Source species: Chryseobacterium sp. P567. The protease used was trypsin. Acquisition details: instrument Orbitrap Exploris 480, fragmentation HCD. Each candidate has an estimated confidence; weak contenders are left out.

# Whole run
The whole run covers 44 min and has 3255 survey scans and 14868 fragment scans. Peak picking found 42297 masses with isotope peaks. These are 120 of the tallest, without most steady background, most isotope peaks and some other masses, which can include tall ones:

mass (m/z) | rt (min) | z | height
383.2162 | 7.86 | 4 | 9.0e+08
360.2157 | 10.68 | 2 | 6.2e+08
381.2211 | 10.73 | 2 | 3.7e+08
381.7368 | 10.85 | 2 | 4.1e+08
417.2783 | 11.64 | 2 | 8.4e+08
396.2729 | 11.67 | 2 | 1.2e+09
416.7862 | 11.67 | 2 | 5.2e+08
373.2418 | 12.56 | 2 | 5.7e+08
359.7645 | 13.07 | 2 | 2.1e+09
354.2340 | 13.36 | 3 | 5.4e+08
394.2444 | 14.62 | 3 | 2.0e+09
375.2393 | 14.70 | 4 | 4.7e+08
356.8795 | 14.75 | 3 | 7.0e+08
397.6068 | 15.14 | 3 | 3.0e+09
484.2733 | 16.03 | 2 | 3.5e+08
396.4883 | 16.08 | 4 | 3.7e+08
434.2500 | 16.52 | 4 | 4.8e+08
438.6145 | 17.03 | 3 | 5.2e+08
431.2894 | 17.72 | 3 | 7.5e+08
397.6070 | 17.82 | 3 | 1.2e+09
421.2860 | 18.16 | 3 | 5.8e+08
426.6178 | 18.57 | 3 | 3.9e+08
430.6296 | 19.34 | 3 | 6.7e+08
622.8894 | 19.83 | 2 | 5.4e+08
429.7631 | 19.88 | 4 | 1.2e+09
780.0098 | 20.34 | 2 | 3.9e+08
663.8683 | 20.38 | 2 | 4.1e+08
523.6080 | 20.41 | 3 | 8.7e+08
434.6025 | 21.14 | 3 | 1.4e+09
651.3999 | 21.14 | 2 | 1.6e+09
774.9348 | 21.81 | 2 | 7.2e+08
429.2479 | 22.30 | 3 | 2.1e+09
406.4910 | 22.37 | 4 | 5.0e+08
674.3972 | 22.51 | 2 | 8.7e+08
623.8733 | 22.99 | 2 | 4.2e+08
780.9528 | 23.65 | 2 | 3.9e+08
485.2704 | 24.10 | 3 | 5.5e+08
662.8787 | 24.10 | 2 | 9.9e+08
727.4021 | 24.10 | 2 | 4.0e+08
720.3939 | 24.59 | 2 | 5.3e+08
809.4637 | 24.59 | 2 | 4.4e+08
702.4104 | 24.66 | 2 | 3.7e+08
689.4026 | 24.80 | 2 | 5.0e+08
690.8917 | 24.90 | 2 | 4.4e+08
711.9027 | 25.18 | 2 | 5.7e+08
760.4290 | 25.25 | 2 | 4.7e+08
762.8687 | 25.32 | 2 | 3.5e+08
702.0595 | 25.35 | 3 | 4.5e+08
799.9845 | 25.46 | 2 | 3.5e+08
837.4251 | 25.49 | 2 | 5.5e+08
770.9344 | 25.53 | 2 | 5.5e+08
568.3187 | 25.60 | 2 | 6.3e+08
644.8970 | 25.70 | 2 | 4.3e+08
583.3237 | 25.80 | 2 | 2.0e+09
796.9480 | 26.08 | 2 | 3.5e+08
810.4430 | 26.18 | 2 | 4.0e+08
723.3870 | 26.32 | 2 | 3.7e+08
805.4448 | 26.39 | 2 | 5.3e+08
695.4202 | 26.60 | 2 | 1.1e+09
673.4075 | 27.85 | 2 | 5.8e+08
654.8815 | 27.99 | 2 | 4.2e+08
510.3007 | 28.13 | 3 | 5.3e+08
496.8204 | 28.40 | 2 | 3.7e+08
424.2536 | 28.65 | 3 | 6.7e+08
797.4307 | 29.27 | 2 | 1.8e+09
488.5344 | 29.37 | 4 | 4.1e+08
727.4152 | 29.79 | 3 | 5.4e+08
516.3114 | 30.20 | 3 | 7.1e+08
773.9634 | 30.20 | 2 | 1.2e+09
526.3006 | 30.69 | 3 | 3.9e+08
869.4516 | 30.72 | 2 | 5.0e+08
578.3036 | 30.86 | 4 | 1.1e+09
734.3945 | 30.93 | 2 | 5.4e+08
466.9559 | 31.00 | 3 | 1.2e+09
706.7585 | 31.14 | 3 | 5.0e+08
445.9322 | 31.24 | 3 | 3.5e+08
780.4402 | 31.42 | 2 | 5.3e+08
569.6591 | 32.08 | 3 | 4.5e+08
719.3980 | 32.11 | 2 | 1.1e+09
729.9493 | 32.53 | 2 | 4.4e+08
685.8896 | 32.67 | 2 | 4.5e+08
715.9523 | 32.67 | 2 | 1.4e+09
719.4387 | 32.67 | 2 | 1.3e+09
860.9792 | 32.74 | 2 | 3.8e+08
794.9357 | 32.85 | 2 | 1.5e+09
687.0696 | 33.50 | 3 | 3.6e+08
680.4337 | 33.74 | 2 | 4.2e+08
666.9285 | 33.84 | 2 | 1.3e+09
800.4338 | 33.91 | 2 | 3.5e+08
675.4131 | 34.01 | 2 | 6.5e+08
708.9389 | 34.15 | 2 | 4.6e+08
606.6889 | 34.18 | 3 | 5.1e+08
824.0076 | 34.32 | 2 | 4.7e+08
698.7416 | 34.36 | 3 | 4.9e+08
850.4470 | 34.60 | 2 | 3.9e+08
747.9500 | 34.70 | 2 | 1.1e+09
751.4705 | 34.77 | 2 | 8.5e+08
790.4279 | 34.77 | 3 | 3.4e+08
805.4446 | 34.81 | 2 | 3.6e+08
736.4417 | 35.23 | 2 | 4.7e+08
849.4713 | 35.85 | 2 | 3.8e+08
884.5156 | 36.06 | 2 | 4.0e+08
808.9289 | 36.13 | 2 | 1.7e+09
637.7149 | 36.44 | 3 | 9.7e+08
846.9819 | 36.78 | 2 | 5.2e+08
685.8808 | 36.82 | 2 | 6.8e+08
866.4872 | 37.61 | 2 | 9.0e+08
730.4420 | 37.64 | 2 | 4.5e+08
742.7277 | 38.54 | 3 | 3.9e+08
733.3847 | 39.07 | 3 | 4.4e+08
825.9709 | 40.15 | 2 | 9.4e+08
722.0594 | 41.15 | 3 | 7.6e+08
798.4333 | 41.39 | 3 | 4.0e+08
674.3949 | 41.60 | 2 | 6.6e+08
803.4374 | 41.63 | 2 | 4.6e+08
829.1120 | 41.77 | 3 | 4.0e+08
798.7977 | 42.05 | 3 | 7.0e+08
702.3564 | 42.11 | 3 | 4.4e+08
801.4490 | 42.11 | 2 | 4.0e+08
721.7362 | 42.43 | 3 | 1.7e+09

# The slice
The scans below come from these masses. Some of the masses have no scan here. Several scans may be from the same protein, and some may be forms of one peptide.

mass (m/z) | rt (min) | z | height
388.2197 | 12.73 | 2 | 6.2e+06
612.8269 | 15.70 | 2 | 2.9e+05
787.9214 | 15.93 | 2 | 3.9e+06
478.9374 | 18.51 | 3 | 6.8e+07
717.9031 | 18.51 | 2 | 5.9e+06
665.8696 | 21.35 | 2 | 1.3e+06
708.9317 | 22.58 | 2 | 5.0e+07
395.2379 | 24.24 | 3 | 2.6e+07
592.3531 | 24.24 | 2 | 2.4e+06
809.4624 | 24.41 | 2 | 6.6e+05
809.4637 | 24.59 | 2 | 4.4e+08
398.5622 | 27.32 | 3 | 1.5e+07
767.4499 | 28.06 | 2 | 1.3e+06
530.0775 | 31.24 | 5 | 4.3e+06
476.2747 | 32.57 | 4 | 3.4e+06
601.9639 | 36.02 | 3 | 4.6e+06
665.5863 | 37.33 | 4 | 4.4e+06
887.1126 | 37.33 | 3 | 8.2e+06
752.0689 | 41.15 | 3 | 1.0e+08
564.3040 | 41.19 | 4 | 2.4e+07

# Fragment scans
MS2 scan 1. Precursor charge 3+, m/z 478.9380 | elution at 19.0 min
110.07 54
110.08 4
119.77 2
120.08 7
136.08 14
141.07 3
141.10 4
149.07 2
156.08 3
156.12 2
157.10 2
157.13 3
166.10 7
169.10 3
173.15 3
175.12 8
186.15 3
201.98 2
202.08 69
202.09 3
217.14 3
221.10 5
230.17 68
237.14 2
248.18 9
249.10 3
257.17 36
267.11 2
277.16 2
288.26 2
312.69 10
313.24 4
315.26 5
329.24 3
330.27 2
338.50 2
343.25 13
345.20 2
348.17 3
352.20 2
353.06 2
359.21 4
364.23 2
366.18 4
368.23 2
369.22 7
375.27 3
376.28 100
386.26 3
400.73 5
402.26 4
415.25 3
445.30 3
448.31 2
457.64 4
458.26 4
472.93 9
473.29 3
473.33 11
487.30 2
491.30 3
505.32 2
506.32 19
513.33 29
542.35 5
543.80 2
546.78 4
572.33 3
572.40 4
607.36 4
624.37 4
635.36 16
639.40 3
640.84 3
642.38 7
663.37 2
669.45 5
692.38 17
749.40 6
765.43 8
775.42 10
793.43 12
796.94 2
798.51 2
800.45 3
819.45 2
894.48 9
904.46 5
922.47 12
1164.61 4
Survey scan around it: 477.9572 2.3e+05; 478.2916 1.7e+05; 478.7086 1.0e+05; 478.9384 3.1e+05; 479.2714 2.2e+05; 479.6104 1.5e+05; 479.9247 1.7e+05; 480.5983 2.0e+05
Match: (+229.16)-LYEGTEHK(+229.16) [almost certain]
Source protein: Large ribosomal subunit protein uL13 (rplM, A0A1N7QVY3, Chryseobacterium gambrini)
Ion assignments: y1 = 376.28, cleaved tag = 230.17, Imm-H = 110.07, y2^2+ = 257.17, y2 = 513.33, b2 = 506.32, b4 = 692.38, b3 = 635.36, Imm-Y = 136.08, b1 = 343.25, b5 = 793.43, b6 = 922.47, b5-H2O = 775.42, y3-H2O^2+ = 312.69, precursor-H2O^3+ = 472.93, a6 = 894.48, a5 = 765.43, y3 = 642.38, a1 = 315.26, y5^2+ = 400.73, b6-H2O = 904.46, y7^2+ = 546.78, a3 = 607.36, y3-H2O = 624.37, y5 = 800.45, int(EH-H2O) = 249.10, int(EH) = 267.11

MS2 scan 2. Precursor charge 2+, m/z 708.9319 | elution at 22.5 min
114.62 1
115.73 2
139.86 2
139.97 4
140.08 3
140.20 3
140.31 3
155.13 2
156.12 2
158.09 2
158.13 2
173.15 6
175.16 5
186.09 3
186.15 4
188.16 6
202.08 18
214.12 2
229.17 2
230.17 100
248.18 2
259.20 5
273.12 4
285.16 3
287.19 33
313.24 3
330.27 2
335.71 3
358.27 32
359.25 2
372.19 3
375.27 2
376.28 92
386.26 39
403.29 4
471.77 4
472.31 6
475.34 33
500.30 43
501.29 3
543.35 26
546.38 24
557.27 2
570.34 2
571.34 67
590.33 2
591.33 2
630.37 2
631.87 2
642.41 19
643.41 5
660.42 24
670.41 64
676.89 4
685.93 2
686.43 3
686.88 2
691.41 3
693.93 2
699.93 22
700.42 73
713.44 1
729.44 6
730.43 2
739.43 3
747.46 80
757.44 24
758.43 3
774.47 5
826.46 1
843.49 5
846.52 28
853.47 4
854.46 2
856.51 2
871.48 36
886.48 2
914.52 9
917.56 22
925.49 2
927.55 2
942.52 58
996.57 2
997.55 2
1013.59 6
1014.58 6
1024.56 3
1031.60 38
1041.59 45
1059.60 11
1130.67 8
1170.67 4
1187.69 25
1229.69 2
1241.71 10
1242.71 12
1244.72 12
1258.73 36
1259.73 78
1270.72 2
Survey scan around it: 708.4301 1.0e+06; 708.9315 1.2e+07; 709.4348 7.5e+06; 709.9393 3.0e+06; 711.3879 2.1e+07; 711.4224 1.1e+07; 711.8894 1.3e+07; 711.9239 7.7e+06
Match: (+229.16)-GVNAVSNAVK(+229.16) [almost certain]
Source protein: a variant or close relative of Aminopeptidase N (EU348_04220, A0A411DJC4, Chryseobacterium indologenes)
Ion assignments: cleaved tag = 230.17, y1 = 376.28, y5 = 747.46, precursor-NH3^2+ = 700.42, b4 = 571.34, b5 = 670.41, b8 = 942.52, b9 = 1041.59, b3 = 500.30, b2 = 386.26, y8 = 1031.60, b7 = 871.48, b1 = 287.19, y2 = 475.34, a2 = 358.27, y6 = 846.52, a4 = 543.35, y3 = 546.38, y4 = 660.42, b6 = 757.44, precursor-H2O^2+ = 699.93, y7 = 917.56, y4-H2O = 642.41, a8 = 914.52, y9 = 1130.67, y8-NH3 = 1014.58, y5-H2O = 729.44, a3 = 472.31, y8-H2O = 1013.59, a7 = 843.49, a1 = 259.20, b7-H2O = 853.47, int(SNA) = 273.12, b6-H2O = 739.43, b9-NH3 = 1024.56, int(NA) = 186.09, int(NAVS) = 372.19, int(VNA) = 285.16, b8-NH3 = 925.49, b7-NH3 = 854.46, y5-NH3 = 730.43, int(VN) = 214.12, int(NA-CO) = 158.09, y1-NH3 = 359.25

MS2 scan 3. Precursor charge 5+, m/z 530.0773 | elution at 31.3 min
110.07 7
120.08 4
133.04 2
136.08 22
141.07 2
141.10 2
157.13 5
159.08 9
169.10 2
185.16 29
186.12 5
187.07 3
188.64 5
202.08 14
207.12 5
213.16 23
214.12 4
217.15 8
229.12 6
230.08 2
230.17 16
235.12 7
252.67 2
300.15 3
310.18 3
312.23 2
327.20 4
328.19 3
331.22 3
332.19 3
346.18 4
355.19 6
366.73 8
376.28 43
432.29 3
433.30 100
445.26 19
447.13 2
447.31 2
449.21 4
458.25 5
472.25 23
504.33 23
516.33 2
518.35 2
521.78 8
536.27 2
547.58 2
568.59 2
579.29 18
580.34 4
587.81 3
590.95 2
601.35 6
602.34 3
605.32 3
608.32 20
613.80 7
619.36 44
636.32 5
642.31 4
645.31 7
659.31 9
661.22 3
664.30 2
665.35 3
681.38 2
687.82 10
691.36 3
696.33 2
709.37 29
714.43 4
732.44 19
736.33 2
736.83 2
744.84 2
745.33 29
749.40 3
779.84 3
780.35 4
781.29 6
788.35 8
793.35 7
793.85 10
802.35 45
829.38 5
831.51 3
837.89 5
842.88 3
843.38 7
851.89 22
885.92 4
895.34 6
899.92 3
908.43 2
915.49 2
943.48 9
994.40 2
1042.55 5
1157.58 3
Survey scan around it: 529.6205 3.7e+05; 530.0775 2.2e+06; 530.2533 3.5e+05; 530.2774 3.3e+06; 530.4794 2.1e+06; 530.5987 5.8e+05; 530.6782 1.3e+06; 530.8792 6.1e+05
Match: (+229.16)-TNYTPHVDC(+57.02)GDNVIVLN(+0.98)AGK(+229.16) [almost certain]
Source protein: Large ribosomal subunit protein uL13 (rplM, A0A1N7QVY3, Chryseobacterium gambrini)
Ion assignments: y2 = 433.30, b12^2+ = 802.35, y4 = 619.36, y1 = 376.28, int(VI-CO) = 185.16, b4 = 709.37, b11^2+ = 745.33, b6^2+ = 472.25, int(VI) = 213.16, y3 = 504.33, Imm-Y = 136.08, b13^2+ = 851.89, b3 = 608.32, y5 = 732.44, b2 = 445.26, b8^2+ = 579.29, cleaved tag = 230.17, b10^2+ = 687.82, b12-NH3^2+ = 793.85, int(N(+0.98)A-CO) = 159.08, b6 = 943.48, b9^2+ = 659.31, y5^2+ = 366.73, b7^2+ = 521.78, y2^2+ = 217.15, Imm-H = 110.07, b13-NH3^2+ = 843.38, b12-H2O^2+ = 793.35, int(PH) = 235.12, int(LN(+0.98)) = 229.12, y4-H2O = 601.35, b7 = 1042.55, int(PH-CO) = 207.12, int(NV-CO) = 186.12, y1^2+ = 188.64, int(NV) = 214.12, int(PHVD) = 449.21, int(NVI) = 327.20, y6 = 831.51, b13-H2O^2+ = 842.88, y4^2+ = 310.18, int(N(+0.98)A) = 187.07, y4-NH3 = 602.34, b4-H2O = 691.36, int(LN(+0.98)A) = 300.15, b1 = 331.22, b8 = 1157.58, int(VLN(+0.98)) = 328.19, b14-NH3^2+ = 899.92, Imm-C(cam) = 133.04, a4 = 681.38, int(DN) = 230.08, b14^2+ = 908.43, b11-NH3^2+ = 736.83, b11-H2O^2+ = 736.33, int(C(+57.02)GDN) = 447.13, int(VIV) = 312.23, y3^2+ = 252.67, a6 = 915.49

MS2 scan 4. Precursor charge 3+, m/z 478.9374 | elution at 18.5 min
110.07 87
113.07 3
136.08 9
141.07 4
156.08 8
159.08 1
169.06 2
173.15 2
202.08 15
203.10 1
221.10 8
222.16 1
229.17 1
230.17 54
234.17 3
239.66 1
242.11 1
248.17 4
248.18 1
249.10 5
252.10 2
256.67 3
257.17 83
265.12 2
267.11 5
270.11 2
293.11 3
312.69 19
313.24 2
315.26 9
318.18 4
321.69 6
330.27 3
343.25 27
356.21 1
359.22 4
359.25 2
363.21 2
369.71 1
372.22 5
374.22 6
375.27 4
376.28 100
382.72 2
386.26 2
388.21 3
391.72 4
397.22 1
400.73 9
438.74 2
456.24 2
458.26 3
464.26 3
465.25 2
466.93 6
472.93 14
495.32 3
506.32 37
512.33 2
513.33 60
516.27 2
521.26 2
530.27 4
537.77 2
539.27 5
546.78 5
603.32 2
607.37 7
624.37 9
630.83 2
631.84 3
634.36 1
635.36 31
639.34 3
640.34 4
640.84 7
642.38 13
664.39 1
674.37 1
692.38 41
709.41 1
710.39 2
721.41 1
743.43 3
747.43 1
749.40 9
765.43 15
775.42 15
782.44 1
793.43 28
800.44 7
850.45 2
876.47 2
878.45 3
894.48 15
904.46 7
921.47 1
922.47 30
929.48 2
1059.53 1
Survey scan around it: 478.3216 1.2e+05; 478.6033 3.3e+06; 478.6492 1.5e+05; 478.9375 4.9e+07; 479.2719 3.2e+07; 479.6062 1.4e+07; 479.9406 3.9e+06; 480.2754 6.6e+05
Same precursor as scan 1. The peaks in common include that scan's b6, y1, y2, y2^2+, y3, y5, y5^2+ and y7^2+.
Match: (+229.16)-LYEGTEHK(+229.16) [almost certain]
Source protein: Large ribosomal subunit protein uL13 (rplM, A0A1N7QVY3, Chryseobacterium gambrini)
Ion assignments: y1 = 376.28, Imm-H = 110.07, y2^2+ = 257.17, y2 = 513.33, cleaved tag = 230.17, b4 = 692.38, b2 = 506.32, b3 = 635.36, b6 = 922.47, b5 = 793.43, b1 = 343.25, y3-H2O^2+ = 312.69, a5 = 765.43, b5-H2O = 775.42, a6 = 894.48, precursor-H2O^3+ = 472.93, y3 = 642.38, Imm-Y = 136.08, a1 = 315.26, y5^2+ = 400.73, y3-H2O = 624.37, a3 = 607.37, b6-H2O = 904.46, y5 = 800.44, y3^2+ = 321.69, y4^2+ = 372.22, y7^2+ = 546.78, int(EH-H2O) = 249.10, int(EH) = 267.11, b7^2+ = 530.27, int(GT-H2O) = 141.07, y5-H2O^2+ = 391.72, int(YE) = 293.11, y2-H2O = 495.32, y4 = 743.43, y6 = 929.48, b7-H2O^2+ = 521.26, y6-H2O^2+ = 456.24, y6^2+ = 465.25, y1-NH3 = 359.25, y7-H2O^2+ = 537.77, int(YE-CO) = 265.12, y4-H2O^2+ = 363.21, y5-H2O = 782.44, int(GT) = 159.08, a4 = 664.39, b7 = 1059.53, b4-H2O = 674.37

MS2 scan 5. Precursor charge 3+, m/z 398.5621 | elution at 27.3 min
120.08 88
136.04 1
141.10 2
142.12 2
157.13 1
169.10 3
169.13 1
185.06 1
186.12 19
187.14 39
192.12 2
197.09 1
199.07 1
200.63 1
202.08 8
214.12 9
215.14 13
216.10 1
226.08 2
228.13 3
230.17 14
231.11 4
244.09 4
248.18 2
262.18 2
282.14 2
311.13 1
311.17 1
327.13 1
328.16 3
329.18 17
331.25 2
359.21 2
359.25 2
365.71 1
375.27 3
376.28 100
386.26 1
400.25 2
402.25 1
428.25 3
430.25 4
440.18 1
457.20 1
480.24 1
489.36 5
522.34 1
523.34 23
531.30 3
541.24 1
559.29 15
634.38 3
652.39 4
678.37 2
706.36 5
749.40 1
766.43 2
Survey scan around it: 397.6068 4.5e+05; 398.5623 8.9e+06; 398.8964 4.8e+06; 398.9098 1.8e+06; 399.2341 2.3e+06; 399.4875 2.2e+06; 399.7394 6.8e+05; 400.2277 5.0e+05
Match: TINVNEFK(+229.16) [almost certain]
Source protein: Large ribosomal subunit protein uL13 (rplM, A0A1N7QVY3, Chryseobacterium gambrini)
Ion assignments: y1 = 376.28, Imm-F = 120.08, a2 = 187.14, y2 = 523.34, int(NV-CO) = 186.12, b3 = 329.18, cleaved tag = 230.17, b2 = 215.14, int(NV) = 214.12, y3 = 652.39, int(NE) = 244.09, b4 = 428.25, int(IN) = 228.13, int(NVN) = 328.16, y3-H2O = 634.38, y4 = 766.43, y1-NH3 = 359.25, int(NE-H2O) = 226.08, a4 = 400.25, y2^2+ = 262.18, y4-NH3 = 749.40, int(NE-CO) = 216.10, int(NVNE) = 457.20, b3-H2O = 311.17

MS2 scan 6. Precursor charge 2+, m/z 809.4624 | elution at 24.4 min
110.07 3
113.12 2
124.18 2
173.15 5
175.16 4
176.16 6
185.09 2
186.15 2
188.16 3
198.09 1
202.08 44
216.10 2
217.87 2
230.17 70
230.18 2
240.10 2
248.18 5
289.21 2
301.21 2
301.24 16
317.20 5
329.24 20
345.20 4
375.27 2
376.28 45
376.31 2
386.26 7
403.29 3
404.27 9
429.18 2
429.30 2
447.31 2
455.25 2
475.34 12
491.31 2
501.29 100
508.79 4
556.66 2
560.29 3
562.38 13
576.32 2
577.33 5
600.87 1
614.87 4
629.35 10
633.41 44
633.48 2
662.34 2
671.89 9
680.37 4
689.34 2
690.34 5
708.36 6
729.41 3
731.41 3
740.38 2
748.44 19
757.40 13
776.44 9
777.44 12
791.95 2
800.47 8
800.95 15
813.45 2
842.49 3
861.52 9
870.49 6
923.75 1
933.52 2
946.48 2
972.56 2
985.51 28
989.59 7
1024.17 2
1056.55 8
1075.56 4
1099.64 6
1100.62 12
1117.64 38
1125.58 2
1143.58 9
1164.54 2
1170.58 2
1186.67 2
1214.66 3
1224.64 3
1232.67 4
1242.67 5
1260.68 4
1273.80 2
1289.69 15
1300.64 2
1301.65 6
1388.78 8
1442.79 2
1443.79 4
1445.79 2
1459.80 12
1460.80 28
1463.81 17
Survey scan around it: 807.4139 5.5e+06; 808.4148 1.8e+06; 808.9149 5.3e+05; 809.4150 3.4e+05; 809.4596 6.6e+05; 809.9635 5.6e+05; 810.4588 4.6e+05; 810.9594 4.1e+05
Match: (+229.16)-VGDQQIDASVK(+229.16) [almost certain]
Source protein: ATP synthase subunit delta (atpH, A0AAJ1R441, Chryseobacterium gambrini)
Ion assignments: b3 = 501.29, cleaved tag = 230.17, y1 = 376.28, y4 = 633.41, y8 = 1117.64, b7 = 985.51, b1 = 329.24, y5 = 748.44, a1 = 301.24, y10 = 1289.69, precursor-NH3^2+ = 800.95, b5 = 757.40, y3 = 562.38, y8-NH3 = 1100.62, y2 = 475.34, b4 = 629.35, b9 = 1143.58, y6 = 861.52, b8 = 1056.55, precursor-H2O^2+ = 800.47, b2 = 386.26, y7 = 989.59, b6 = 870.49, y8-H2O = 1099.64, y9 = 1232.67, a6 = 842.49, b10-H2O = 1224.64, y9-H2O = 1214.66, y5-NH3 = 731.41, a5 = 729.41, b9-H2O = 1125.58, b5-NH3 = 740.38, y7-NH3 = 972.56

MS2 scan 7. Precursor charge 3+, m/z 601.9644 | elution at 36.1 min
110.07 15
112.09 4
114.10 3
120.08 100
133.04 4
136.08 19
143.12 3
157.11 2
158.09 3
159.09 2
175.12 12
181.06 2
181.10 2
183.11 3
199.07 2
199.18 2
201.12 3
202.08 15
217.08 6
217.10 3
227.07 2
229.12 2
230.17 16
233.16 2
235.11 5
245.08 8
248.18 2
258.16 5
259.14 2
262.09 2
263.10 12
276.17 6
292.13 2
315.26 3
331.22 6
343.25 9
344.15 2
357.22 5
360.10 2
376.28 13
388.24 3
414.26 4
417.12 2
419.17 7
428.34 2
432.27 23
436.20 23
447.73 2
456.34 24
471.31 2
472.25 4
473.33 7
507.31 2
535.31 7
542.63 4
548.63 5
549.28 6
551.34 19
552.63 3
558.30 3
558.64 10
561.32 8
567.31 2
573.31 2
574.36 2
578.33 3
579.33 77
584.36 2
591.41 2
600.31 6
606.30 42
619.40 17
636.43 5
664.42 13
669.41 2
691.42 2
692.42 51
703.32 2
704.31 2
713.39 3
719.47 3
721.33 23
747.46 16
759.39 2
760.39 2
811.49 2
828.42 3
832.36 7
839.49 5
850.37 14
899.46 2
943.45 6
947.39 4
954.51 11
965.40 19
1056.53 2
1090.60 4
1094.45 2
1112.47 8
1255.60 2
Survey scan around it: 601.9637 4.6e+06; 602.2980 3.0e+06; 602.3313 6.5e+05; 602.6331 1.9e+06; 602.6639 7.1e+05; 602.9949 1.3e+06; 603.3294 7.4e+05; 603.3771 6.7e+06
Match: (+229.16)-TTFIFDEN(+0.98)GIC(+57.02)TR [almost certain]
Source protein: thioredoxin-dependent peroxiredoxin (AOB46_14540, A0A0N0ZV47, Chryseobacterium indologenes)
Ion assignments: Imm-F = 120.08, b3 = 579.33, b4 = 692.42, y5 = 606.30, y6 = 721.33, b2 = 432.27, y3 = 436.20, y8 = 965.40, a3 = 551.34, cleaved tag = 230.17, y7 = 850.37, a4 = 664.42, y1 = 175.12, int(FD) = 263.10, b6 = 954.51, int(DE) = 245.08, b3-H2O = 561.32, y9 = 1112.47, y7-H2O = 832.36, y3-NH3 = 419.17, b1 = 331.22, y2 = 276.17, y4 = 549.28, int(DE-CO) = 217.08, y2-H2O = 258.16, b5 = 839.49, int(FD-CO) = 235.11, b2-H2O = 414.26, y8-H2O = 947.39, Imm-C(cam) = 133.04, Imm-R-NH3 = 112.09, y1-NH3 = 158.09, int(DE-H2O) = 227.07, int(DEN(+0.98)) = 360.10, y9-H2O = 1094.45, y1-H2O = 157.11, int(DEN(+0.98)G) = 417.12, y2-NH3 = 259.14, y6-H2O = 703.32, int(C(+57.02)T) = 262.09, y6-NH3 = 704.31, b9 = 1255.60, a5 = 811.49

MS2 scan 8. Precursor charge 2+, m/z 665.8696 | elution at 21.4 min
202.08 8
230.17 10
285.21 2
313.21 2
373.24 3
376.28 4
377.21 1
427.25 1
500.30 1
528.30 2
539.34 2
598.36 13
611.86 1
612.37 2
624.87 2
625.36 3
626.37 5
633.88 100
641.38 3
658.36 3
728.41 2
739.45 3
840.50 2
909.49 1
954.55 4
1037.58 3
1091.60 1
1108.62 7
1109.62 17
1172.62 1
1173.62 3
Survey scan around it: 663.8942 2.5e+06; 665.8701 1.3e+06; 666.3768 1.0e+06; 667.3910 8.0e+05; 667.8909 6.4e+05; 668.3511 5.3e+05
Match: (+229.16)-M(+15.99)NTLSYK(+229.16) [highly likely]
Source protein: Large ribosomal subunit protein uL13 (rplM, A0A1N7QVY3, Chryseobacterium gambrini)
Ion assignments: precursor-CH4SO^2+ = 633.88, cleaved tag = 230.17, y3 = 626.37, y1 = 376.28, y6 = 954.55, y4 = 739.45, b4-CH4SO = 641.38, y2 = 539.34, y5 = 840.50, b3-CH4SO = 528.30, b5-CH4SO = 728.41, b2-CH4SO = 427.25, b1 = 377.21

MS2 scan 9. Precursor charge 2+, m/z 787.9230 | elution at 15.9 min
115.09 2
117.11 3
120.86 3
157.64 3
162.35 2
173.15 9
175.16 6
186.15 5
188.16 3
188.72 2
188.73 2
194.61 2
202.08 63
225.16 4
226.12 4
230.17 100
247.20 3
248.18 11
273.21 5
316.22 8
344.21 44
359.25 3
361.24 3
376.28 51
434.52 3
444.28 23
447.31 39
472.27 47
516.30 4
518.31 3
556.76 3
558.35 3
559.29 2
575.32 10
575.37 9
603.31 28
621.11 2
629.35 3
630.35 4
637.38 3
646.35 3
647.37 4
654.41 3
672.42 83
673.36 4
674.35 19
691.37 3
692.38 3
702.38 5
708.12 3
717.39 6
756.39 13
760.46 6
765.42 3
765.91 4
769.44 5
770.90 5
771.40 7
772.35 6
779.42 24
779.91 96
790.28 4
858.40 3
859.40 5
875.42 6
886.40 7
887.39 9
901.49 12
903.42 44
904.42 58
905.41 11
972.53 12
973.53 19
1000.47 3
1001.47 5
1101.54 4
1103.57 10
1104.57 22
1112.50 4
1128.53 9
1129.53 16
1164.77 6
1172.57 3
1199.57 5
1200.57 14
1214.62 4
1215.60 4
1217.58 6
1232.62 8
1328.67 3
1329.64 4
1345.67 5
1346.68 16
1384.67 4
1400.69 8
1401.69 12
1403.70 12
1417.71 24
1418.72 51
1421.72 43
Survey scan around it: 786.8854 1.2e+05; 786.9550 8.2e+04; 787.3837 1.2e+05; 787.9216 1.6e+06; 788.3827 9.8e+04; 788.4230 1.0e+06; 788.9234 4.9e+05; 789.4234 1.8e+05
Match: (+229.16)-NQMADNPQAK(+229.16) [almost certain]
Source protein: Aminopeptidase N (EU348_04220, A0A411DJC4, Chryseobacterium indologenes)
Ion assignments: cleaved tag = 230.17, y4 = 672.42, y1 = 376.28, b2 = 472.27, b1 = 344.21, b6 = 903.42, y2 = 447.31, b3 = 603.31, precursor-NH3^2+ = 779.42, a2 = 444.28, b4 = 674.35, y7 = 972.53, y6 = 901.49, a3 = 575.32, y8 = 1103.57, b8 = 1128.53, y3 = 575.37, a1 = 316.22, b6-NH3 = 886.40, b5-NH3 = 772.35, b9 = 1199.57, y5-NH3 = 769.44, a4 = 646.35, b7 = 1000.47, y3-NH3 = 558.35, y4-H2O = 654.41, y1-NH3 = 359.25

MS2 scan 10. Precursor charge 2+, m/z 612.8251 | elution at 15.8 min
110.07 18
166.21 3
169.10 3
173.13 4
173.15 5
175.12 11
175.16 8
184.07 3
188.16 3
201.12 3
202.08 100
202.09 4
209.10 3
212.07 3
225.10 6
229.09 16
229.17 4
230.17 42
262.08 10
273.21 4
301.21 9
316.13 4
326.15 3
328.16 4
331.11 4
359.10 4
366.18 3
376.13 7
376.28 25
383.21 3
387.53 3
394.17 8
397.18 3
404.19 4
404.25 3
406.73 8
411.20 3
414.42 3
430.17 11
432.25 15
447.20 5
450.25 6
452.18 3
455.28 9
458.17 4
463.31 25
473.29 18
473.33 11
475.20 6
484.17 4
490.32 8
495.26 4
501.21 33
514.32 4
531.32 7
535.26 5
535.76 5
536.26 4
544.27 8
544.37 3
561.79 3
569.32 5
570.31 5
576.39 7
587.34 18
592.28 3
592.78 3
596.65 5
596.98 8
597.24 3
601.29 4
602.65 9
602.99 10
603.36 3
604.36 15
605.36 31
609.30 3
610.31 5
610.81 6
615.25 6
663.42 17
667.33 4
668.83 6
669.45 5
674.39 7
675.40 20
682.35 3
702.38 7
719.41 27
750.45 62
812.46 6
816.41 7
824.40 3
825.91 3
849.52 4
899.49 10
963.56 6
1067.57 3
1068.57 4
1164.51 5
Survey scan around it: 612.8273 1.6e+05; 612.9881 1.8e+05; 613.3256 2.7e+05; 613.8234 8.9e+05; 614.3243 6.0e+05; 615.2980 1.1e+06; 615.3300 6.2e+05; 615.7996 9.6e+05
Match: GGM(+15.99)NVSSLSK(+229.16) [almost certain]
Source protein: Opacity protein (AOB46_12215, A0A0N0IVZ2, Chryseobacterium indologenes)
Ion assignments: y5 = 750.45, cleaved tag = 230.17, y1 = 376.28, y2 = 463.31, y4 = 663.42, b3 = 262.08, b4 = 376.13, y3 = 576.39, b5 = 475.20, y7 = 963.56, a5 = 447.20, y6 = 849.52, b4-NH3 = 359.10, b5-NH3 = 458.17

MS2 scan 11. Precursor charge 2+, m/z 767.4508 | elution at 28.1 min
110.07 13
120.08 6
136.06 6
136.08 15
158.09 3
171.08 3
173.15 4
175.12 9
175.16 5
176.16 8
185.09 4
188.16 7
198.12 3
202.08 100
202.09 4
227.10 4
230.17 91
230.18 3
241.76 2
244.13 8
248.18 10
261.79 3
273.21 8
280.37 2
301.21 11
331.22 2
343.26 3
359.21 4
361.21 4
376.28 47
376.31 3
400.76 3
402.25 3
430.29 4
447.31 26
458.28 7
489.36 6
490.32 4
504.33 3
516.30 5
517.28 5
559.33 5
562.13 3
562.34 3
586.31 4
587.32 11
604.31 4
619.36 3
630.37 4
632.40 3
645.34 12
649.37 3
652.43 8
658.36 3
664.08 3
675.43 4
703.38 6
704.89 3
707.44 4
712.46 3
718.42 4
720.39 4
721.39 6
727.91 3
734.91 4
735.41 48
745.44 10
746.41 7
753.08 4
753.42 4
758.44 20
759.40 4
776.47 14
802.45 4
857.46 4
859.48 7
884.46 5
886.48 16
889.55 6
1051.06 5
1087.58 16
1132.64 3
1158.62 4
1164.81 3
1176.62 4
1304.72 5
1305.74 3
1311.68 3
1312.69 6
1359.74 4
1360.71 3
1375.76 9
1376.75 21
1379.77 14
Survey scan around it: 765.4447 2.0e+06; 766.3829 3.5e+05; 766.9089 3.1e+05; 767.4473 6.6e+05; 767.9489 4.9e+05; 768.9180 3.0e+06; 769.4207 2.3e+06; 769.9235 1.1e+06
Match: (+229.16)-ATNELTLDAK(+229.16) [almost certain]
Source protein: Aminopeptidase N (EU348_04220, A0A411DJC4, Chryseobacterium indologenes)
Ion assignments: cleaved tag = 230.17, y1 = 376.28, y2 = 447.31, b8 = 1087.58, y5 = 776.47, b4 = 645.34, b1 = 301.21, a1 = 273.21, b6 = 859.48, y6 = 889.55, b3 = 516.30, y4 = 675.43, b9 = 1158.62, y2-NH3 = 430.29, y8 = 1132.64, b2 = 402.25, y3 = 562.34

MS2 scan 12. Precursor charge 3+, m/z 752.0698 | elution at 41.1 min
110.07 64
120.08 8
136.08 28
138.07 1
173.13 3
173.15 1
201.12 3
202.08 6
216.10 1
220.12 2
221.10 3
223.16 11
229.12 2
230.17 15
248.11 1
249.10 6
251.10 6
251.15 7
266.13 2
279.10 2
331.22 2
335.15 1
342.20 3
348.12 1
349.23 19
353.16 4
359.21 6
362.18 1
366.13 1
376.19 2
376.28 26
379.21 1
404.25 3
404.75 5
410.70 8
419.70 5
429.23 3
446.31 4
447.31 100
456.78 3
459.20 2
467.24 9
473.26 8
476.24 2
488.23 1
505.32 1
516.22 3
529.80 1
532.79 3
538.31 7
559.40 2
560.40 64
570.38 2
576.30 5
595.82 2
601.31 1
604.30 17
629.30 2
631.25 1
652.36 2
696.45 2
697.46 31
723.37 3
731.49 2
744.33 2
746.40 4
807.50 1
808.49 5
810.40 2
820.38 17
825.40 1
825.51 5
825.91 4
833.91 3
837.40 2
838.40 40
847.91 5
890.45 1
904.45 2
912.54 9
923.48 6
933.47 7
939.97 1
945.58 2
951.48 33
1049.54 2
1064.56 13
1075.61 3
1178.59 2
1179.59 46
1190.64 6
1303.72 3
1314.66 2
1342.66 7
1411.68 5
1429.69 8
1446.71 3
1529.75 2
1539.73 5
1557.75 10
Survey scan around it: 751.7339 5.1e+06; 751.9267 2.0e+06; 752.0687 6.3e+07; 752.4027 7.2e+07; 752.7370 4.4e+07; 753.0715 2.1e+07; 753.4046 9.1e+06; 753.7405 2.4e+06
Match: (+229.16)-ENMFSILDYAQHISK(+229.16) [almost certain]
Source protein: a variant or close relative of Phosphoserine aminotransferase (serC, A0A0N0ZVB0, Chryseobacterium indologenes)
Ion assignments: Imm-H = 110.07, b8 = 1179.59, b5 = 838.40, b6 = 951.48, Imm-Y = 136.08, y1 = 376.28, b3 = 604.30, b5-H2O = 820.38, cleaved tag = 230.17, b7 = 1064.56, y2-H2O^2+ = 223.16, y6 = 912.54, b2 = 473.26, Imm-F = 120.08, y7^2+ = 538.31, b9 = 1342.66, b6-H2O = 933.47, int(HI) = 251.15, b1 = 359.21, int(DY-CO) = 251.10, a6 = 923.48, y8 = 1190.64, a3 = 576.30, precursor-NH3^3+ = 746.40, y6^2+ = 456.78, y9 = 1303.72, y7 = 1075.61, int(SI) = 201.12, int(SI-CO) = 173.13, int(SILD) = 429.23, int(ILD) = 342.20, y9^2+ = 652.36, int(LD) = 229.12, int(DY) = 279.10, a5 = 810.40, y8^2+ = 595.82, a1 = 331.22, a9 = 1314.66, int(QH) = 266.13, b14^2+ = 939.97, y7-NH3^2+ = 529.80, int(QHI) = 379.21

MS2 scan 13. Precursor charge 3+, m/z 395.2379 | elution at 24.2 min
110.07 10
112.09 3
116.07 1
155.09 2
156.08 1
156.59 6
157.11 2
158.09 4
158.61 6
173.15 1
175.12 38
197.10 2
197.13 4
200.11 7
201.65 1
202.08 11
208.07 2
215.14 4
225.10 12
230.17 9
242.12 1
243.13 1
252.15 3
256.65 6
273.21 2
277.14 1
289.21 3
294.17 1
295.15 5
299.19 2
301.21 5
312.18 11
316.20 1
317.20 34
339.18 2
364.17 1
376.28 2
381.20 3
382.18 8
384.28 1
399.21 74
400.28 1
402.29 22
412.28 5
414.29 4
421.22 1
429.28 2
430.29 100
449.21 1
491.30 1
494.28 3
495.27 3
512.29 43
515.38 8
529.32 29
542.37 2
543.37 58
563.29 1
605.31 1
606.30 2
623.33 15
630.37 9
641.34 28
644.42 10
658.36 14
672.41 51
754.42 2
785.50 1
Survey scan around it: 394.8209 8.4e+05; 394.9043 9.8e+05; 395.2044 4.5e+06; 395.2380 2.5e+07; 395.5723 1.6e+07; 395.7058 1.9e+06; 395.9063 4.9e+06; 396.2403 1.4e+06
Match: (+229.16)-SLLEISHR [almost certain]
Source protein: Phosphoserine aminotransferase (serC, A0A0N0ZVB0, Chryseobacterium indologenes)
Ion assignments: b2 = 430.29, y3 = 399.21, b3 = 543.37, b4 = 672.41, y4 = 512.29, y1 = 175.12, b1 = 317.20, y5 = 641.34, a2 = 402.29, y5-H2O = 623.33, int(SH) = 225.10, y2 = 312.18, Imm-H = 110.07, a4 = 644.42, cleaved tag = 230.17, y3-NH3 = 382.18, a3 = 515.38, y3^2+ = 200.11, y2^2+ = 156.59, y4^2+ = 256.65, y2-NH3 = 295.15, b2-H2O = 412.28, int(LE-CO) = 215.14, y1-NH3 = 158.09, a1 = 289.21, y6^3+ = 252.15, y4-NH3 = 495.27, Imm-R-NH3 = 112.09, y4-H2O = 494.28, y3-H2O = 381.20, int(SH-CO) = 197.10, y1-H2O = 157.11, y6 = 754.42, int(LE) = 243.13, b5 = 785.50, y2-H2O = 294.17

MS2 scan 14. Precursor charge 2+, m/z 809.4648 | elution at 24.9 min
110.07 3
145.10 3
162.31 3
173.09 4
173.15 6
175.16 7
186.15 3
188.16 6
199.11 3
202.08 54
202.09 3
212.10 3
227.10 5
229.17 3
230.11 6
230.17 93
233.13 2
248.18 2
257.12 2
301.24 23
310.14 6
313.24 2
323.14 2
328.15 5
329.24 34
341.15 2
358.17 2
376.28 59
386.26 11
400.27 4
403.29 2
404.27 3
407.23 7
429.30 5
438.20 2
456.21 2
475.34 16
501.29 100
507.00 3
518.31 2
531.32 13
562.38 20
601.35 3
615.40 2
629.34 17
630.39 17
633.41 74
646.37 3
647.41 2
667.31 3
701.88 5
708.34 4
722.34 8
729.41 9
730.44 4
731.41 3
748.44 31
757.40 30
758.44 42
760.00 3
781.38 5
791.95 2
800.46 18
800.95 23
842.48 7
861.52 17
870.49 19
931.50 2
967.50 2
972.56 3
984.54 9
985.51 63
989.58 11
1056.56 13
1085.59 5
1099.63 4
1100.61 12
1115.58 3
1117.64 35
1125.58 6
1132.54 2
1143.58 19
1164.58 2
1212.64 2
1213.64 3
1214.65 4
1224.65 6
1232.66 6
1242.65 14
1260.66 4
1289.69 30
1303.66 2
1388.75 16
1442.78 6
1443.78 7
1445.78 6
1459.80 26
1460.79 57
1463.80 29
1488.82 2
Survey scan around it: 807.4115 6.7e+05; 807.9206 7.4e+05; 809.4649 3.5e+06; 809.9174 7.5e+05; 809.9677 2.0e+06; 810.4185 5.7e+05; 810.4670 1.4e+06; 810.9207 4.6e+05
The same precursor as scan 6. The peaks in common include that scan's y3, y4, y5, y6, y7, y8, y9 and y10.
Match: (+229.16)-VGDQQIDASVK(+229.16) [almost certain]
Source protein: ATP synthase subunit delta (atpH, A0AAJ1R441, Chryseobacterium gambrini)
Ion assignments: b3 = 501.29, cleaved tag = 230.17, y4 = 633.41, b7 = 985.51, y1 = 376.28, y8 = 1117.64, b1 = 329.24, y5 = 748.44, y10 = 1289.69, b5 = 757.40, a1 = 301.24, precursor-NH3^2+ = 800.95, y3 = 562.38, b9 = 1143.58, b6 = 870.49, precursor-H2O^2+ = 800.46, b4 = 629.34, y6 = 861.52, y2 = 475.34, b10 = 1242.65, b8 = 1056.56, y8-NH3 = 1100.61, y7 = 989.58, b2 = 386.26, a5 = 729.41, y9 = 1232.66, b9-H2O = 1125.58, y8-H2O = 1099.63, y9-H2O = 1214.65, a4 = 601.35, y7-NH3 = 972.56, a9 = 1115.58, y5-NH3 = 731.41, y4-H2O = 615.40, b7-H2O = 967.50, int(QQ) = 257.12

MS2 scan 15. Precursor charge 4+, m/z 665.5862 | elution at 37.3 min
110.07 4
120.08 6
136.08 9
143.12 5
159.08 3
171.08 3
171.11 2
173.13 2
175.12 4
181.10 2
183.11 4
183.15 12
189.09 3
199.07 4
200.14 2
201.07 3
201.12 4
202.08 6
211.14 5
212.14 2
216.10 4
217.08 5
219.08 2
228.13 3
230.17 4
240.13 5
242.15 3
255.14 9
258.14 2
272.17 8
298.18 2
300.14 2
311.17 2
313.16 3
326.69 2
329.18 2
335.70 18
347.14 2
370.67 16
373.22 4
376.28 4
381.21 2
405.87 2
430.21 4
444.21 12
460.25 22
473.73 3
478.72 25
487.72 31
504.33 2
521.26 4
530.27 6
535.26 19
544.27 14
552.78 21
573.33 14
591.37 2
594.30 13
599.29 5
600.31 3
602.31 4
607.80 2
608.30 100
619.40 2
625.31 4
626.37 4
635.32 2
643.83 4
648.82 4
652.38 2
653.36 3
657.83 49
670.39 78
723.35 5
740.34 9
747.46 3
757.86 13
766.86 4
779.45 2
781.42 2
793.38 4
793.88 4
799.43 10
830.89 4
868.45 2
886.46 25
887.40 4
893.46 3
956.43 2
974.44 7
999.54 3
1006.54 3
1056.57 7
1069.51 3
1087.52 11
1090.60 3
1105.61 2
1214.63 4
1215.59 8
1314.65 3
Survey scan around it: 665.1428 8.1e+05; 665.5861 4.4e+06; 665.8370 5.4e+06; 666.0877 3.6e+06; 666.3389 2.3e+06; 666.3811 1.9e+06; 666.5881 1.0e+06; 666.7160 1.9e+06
Match: (+229.16)-EEHDFSLQVMSAGLSEPLSTPR [almost certain]
Source protein: Ribosome maturation factor RimP (rimP, A0A411DR22, Chryseobacterium indologenes)
Ion assignments: b8^2+ = 608.30, y6 = 670.39, b9^2+ = 657.83, b6^2+ = 487.72, b6-H2O^2+ = 478.72, y8 = 886.46, y4 = 460.25, b7-H2O^2+ = 535.26, y6^2+ = 335.70, b4^2+ = 370.67, y5 = 573.33, b7^2+ = 544.27, b11-H2O^2+ = 757.86, b5^2+ = 444.21, int(PL-CO) = 183.15, b7 = 1087.52, y7 = 799.43, y2-NH3 = 255.14, b4 = 740.34, y2 = 272.17, b8 = 1215.59, y10 = 1056.57, b6 = 974.44, Imm-F = 120.08, int(PL) = 211.14, b10^2+ = 723.35, int(GLS-H2O) = 240.13, b8-H2O^2+ = 599.29, int(GL-CO) = 143.12, int(SE) = 217.08, Imm-H = 110.07, y3 = 373.22, b12-H2O^2+ 13C = 793.88, b11^2+ = 766.86, int(SL-H2O) = 183.11, b13^2+ = 830.89, int(SE-H2O) = 199.07, b3 = 625.31, b12-H2O^2+ = 793.38, int(SAG) = 216.10, y12 = 1214.63, int(SL) = 201.12, cleaved tag = 230.17, b5 = 887.40, y1 = 175.12, b9-H2O^2+ = 648.82, int(MS-H2O) = 201.07, y6-NH3 = 653.36, b3^2+ = 313.16, b7-H2O = 1069.51, int(ST) = 189.09, b9 = 1314.65, int(QV) = 228.13, int(LQ) = 242.15, int(SA) = 159.08, y9 = 999.54, int(ST-H2O) = 171.08, b6-H2O = 956.43, y8-H2O = 868.45, y7-H2O = 781.42, y6-H2O = 652.38, int(GLS) = 258.14, int(QV-CO) = 200.14, int(SLQ) = 329.18, int(SLQ-H2O) = 311.17, int(MS) = 219.08, int(GL) = 171.11, int(MSAG) = 347.14, int(PLS) = 298.18, int(SL-CO) = 173.13, y6-H2O^2+ = 326.69

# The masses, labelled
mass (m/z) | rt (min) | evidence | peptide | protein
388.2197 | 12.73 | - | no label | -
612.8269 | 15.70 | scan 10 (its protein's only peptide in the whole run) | GGM(+15.99)NVSSLSK(+229.16) | Opacity protein (A0A0N0IVZ2) (rests on one peptide)
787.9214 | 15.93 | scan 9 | (+229.16)-NQMADNPQAK(+229.16) | Aminopeptidase N (A0A411DJC4)
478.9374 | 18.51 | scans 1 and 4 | (+229.16)-LYEGTEHK(+229.16) | rplM
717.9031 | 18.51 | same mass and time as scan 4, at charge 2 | (+229.16)-LYEGTEHK(+229.16) | rplM
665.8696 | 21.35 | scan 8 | (+229.16)-M(+15.99)NTLSYK(+229.16) | rplM
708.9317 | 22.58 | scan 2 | (+229.16)-GVNAVSNAVK(+229.16) | a variant or close relative of Aminopeptidase N (A0A411DJC4)
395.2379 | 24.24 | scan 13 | (+229.16)-SLLEISHR | serC
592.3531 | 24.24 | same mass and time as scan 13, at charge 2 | (+229.16)-SLLEISHR | serC
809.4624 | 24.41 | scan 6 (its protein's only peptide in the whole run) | (+229.16)-VGDQQIDASVK(+229.16) | atpH (rests on one peptide)
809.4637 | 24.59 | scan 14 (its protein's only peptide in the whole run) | (+229.16)-VGDQQIDASVK(+229.16) | atpH (rests on one peptide)
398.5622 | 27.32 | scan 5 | TINVNEFK(+229.16) | rplM
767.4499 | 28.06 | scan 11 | (+229.16)-ATNELTLDAK(+229.16) | Aminopeptidase N (A0A411DJC4)
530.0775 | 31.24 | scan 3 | (+229.16)-TNYTPHVDC(+57.02)GDNVIVLN(+0.98)AGK(+229.16) | rplM
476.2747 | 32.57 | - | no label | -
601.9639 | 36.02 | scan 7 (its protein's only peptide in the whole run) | (+229.16)-TTFIFDEN(+0.98)GIC(+57.02)TR | thioredoxin-dependent peroxiredoxin (A0A0N0ZV47) (rests on one peptide)
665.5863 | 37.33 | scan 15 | (+229.16)-EEHDFSLQVMSAGLSEPLSTPR | rimP
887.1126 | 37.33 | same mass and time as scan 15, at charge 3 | (+229.16)-EEHDFSLQVMSAGLSEPLSTPR | rimP
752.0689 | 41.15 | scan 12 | (+229.16)-ENMFSILDYAQHISK(+229.16) | a variant or close relative of serC
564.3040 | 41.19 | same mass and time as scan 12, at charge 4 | (+229.16)-ENMFSILDYAQHISK(+229.16) | a variant or close relative of serC

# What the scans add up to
- Scans 1, 3, 4, 5 and 8: 4 peptides of Large ribosomal subunit protein uL13 (rplM, A0A1N7QVY3, Chryseobacterium gambrini). These scans cover residues 1-7, 47-66, 129-136 and 144-151 of its 151 residues.
- Scans 2, 9 and 11: 3 peptides of Aminopeptidase N (EU348_04220, A0A411DJC4, Chryseobacterium indologenes) or of its close relatives.
- Scans 12 and 13: 2 peptides of Phosphoserine aminotransferase (serC, A0A0N0ZVB0, Chryseobacterium indologenes) or of its close relatives.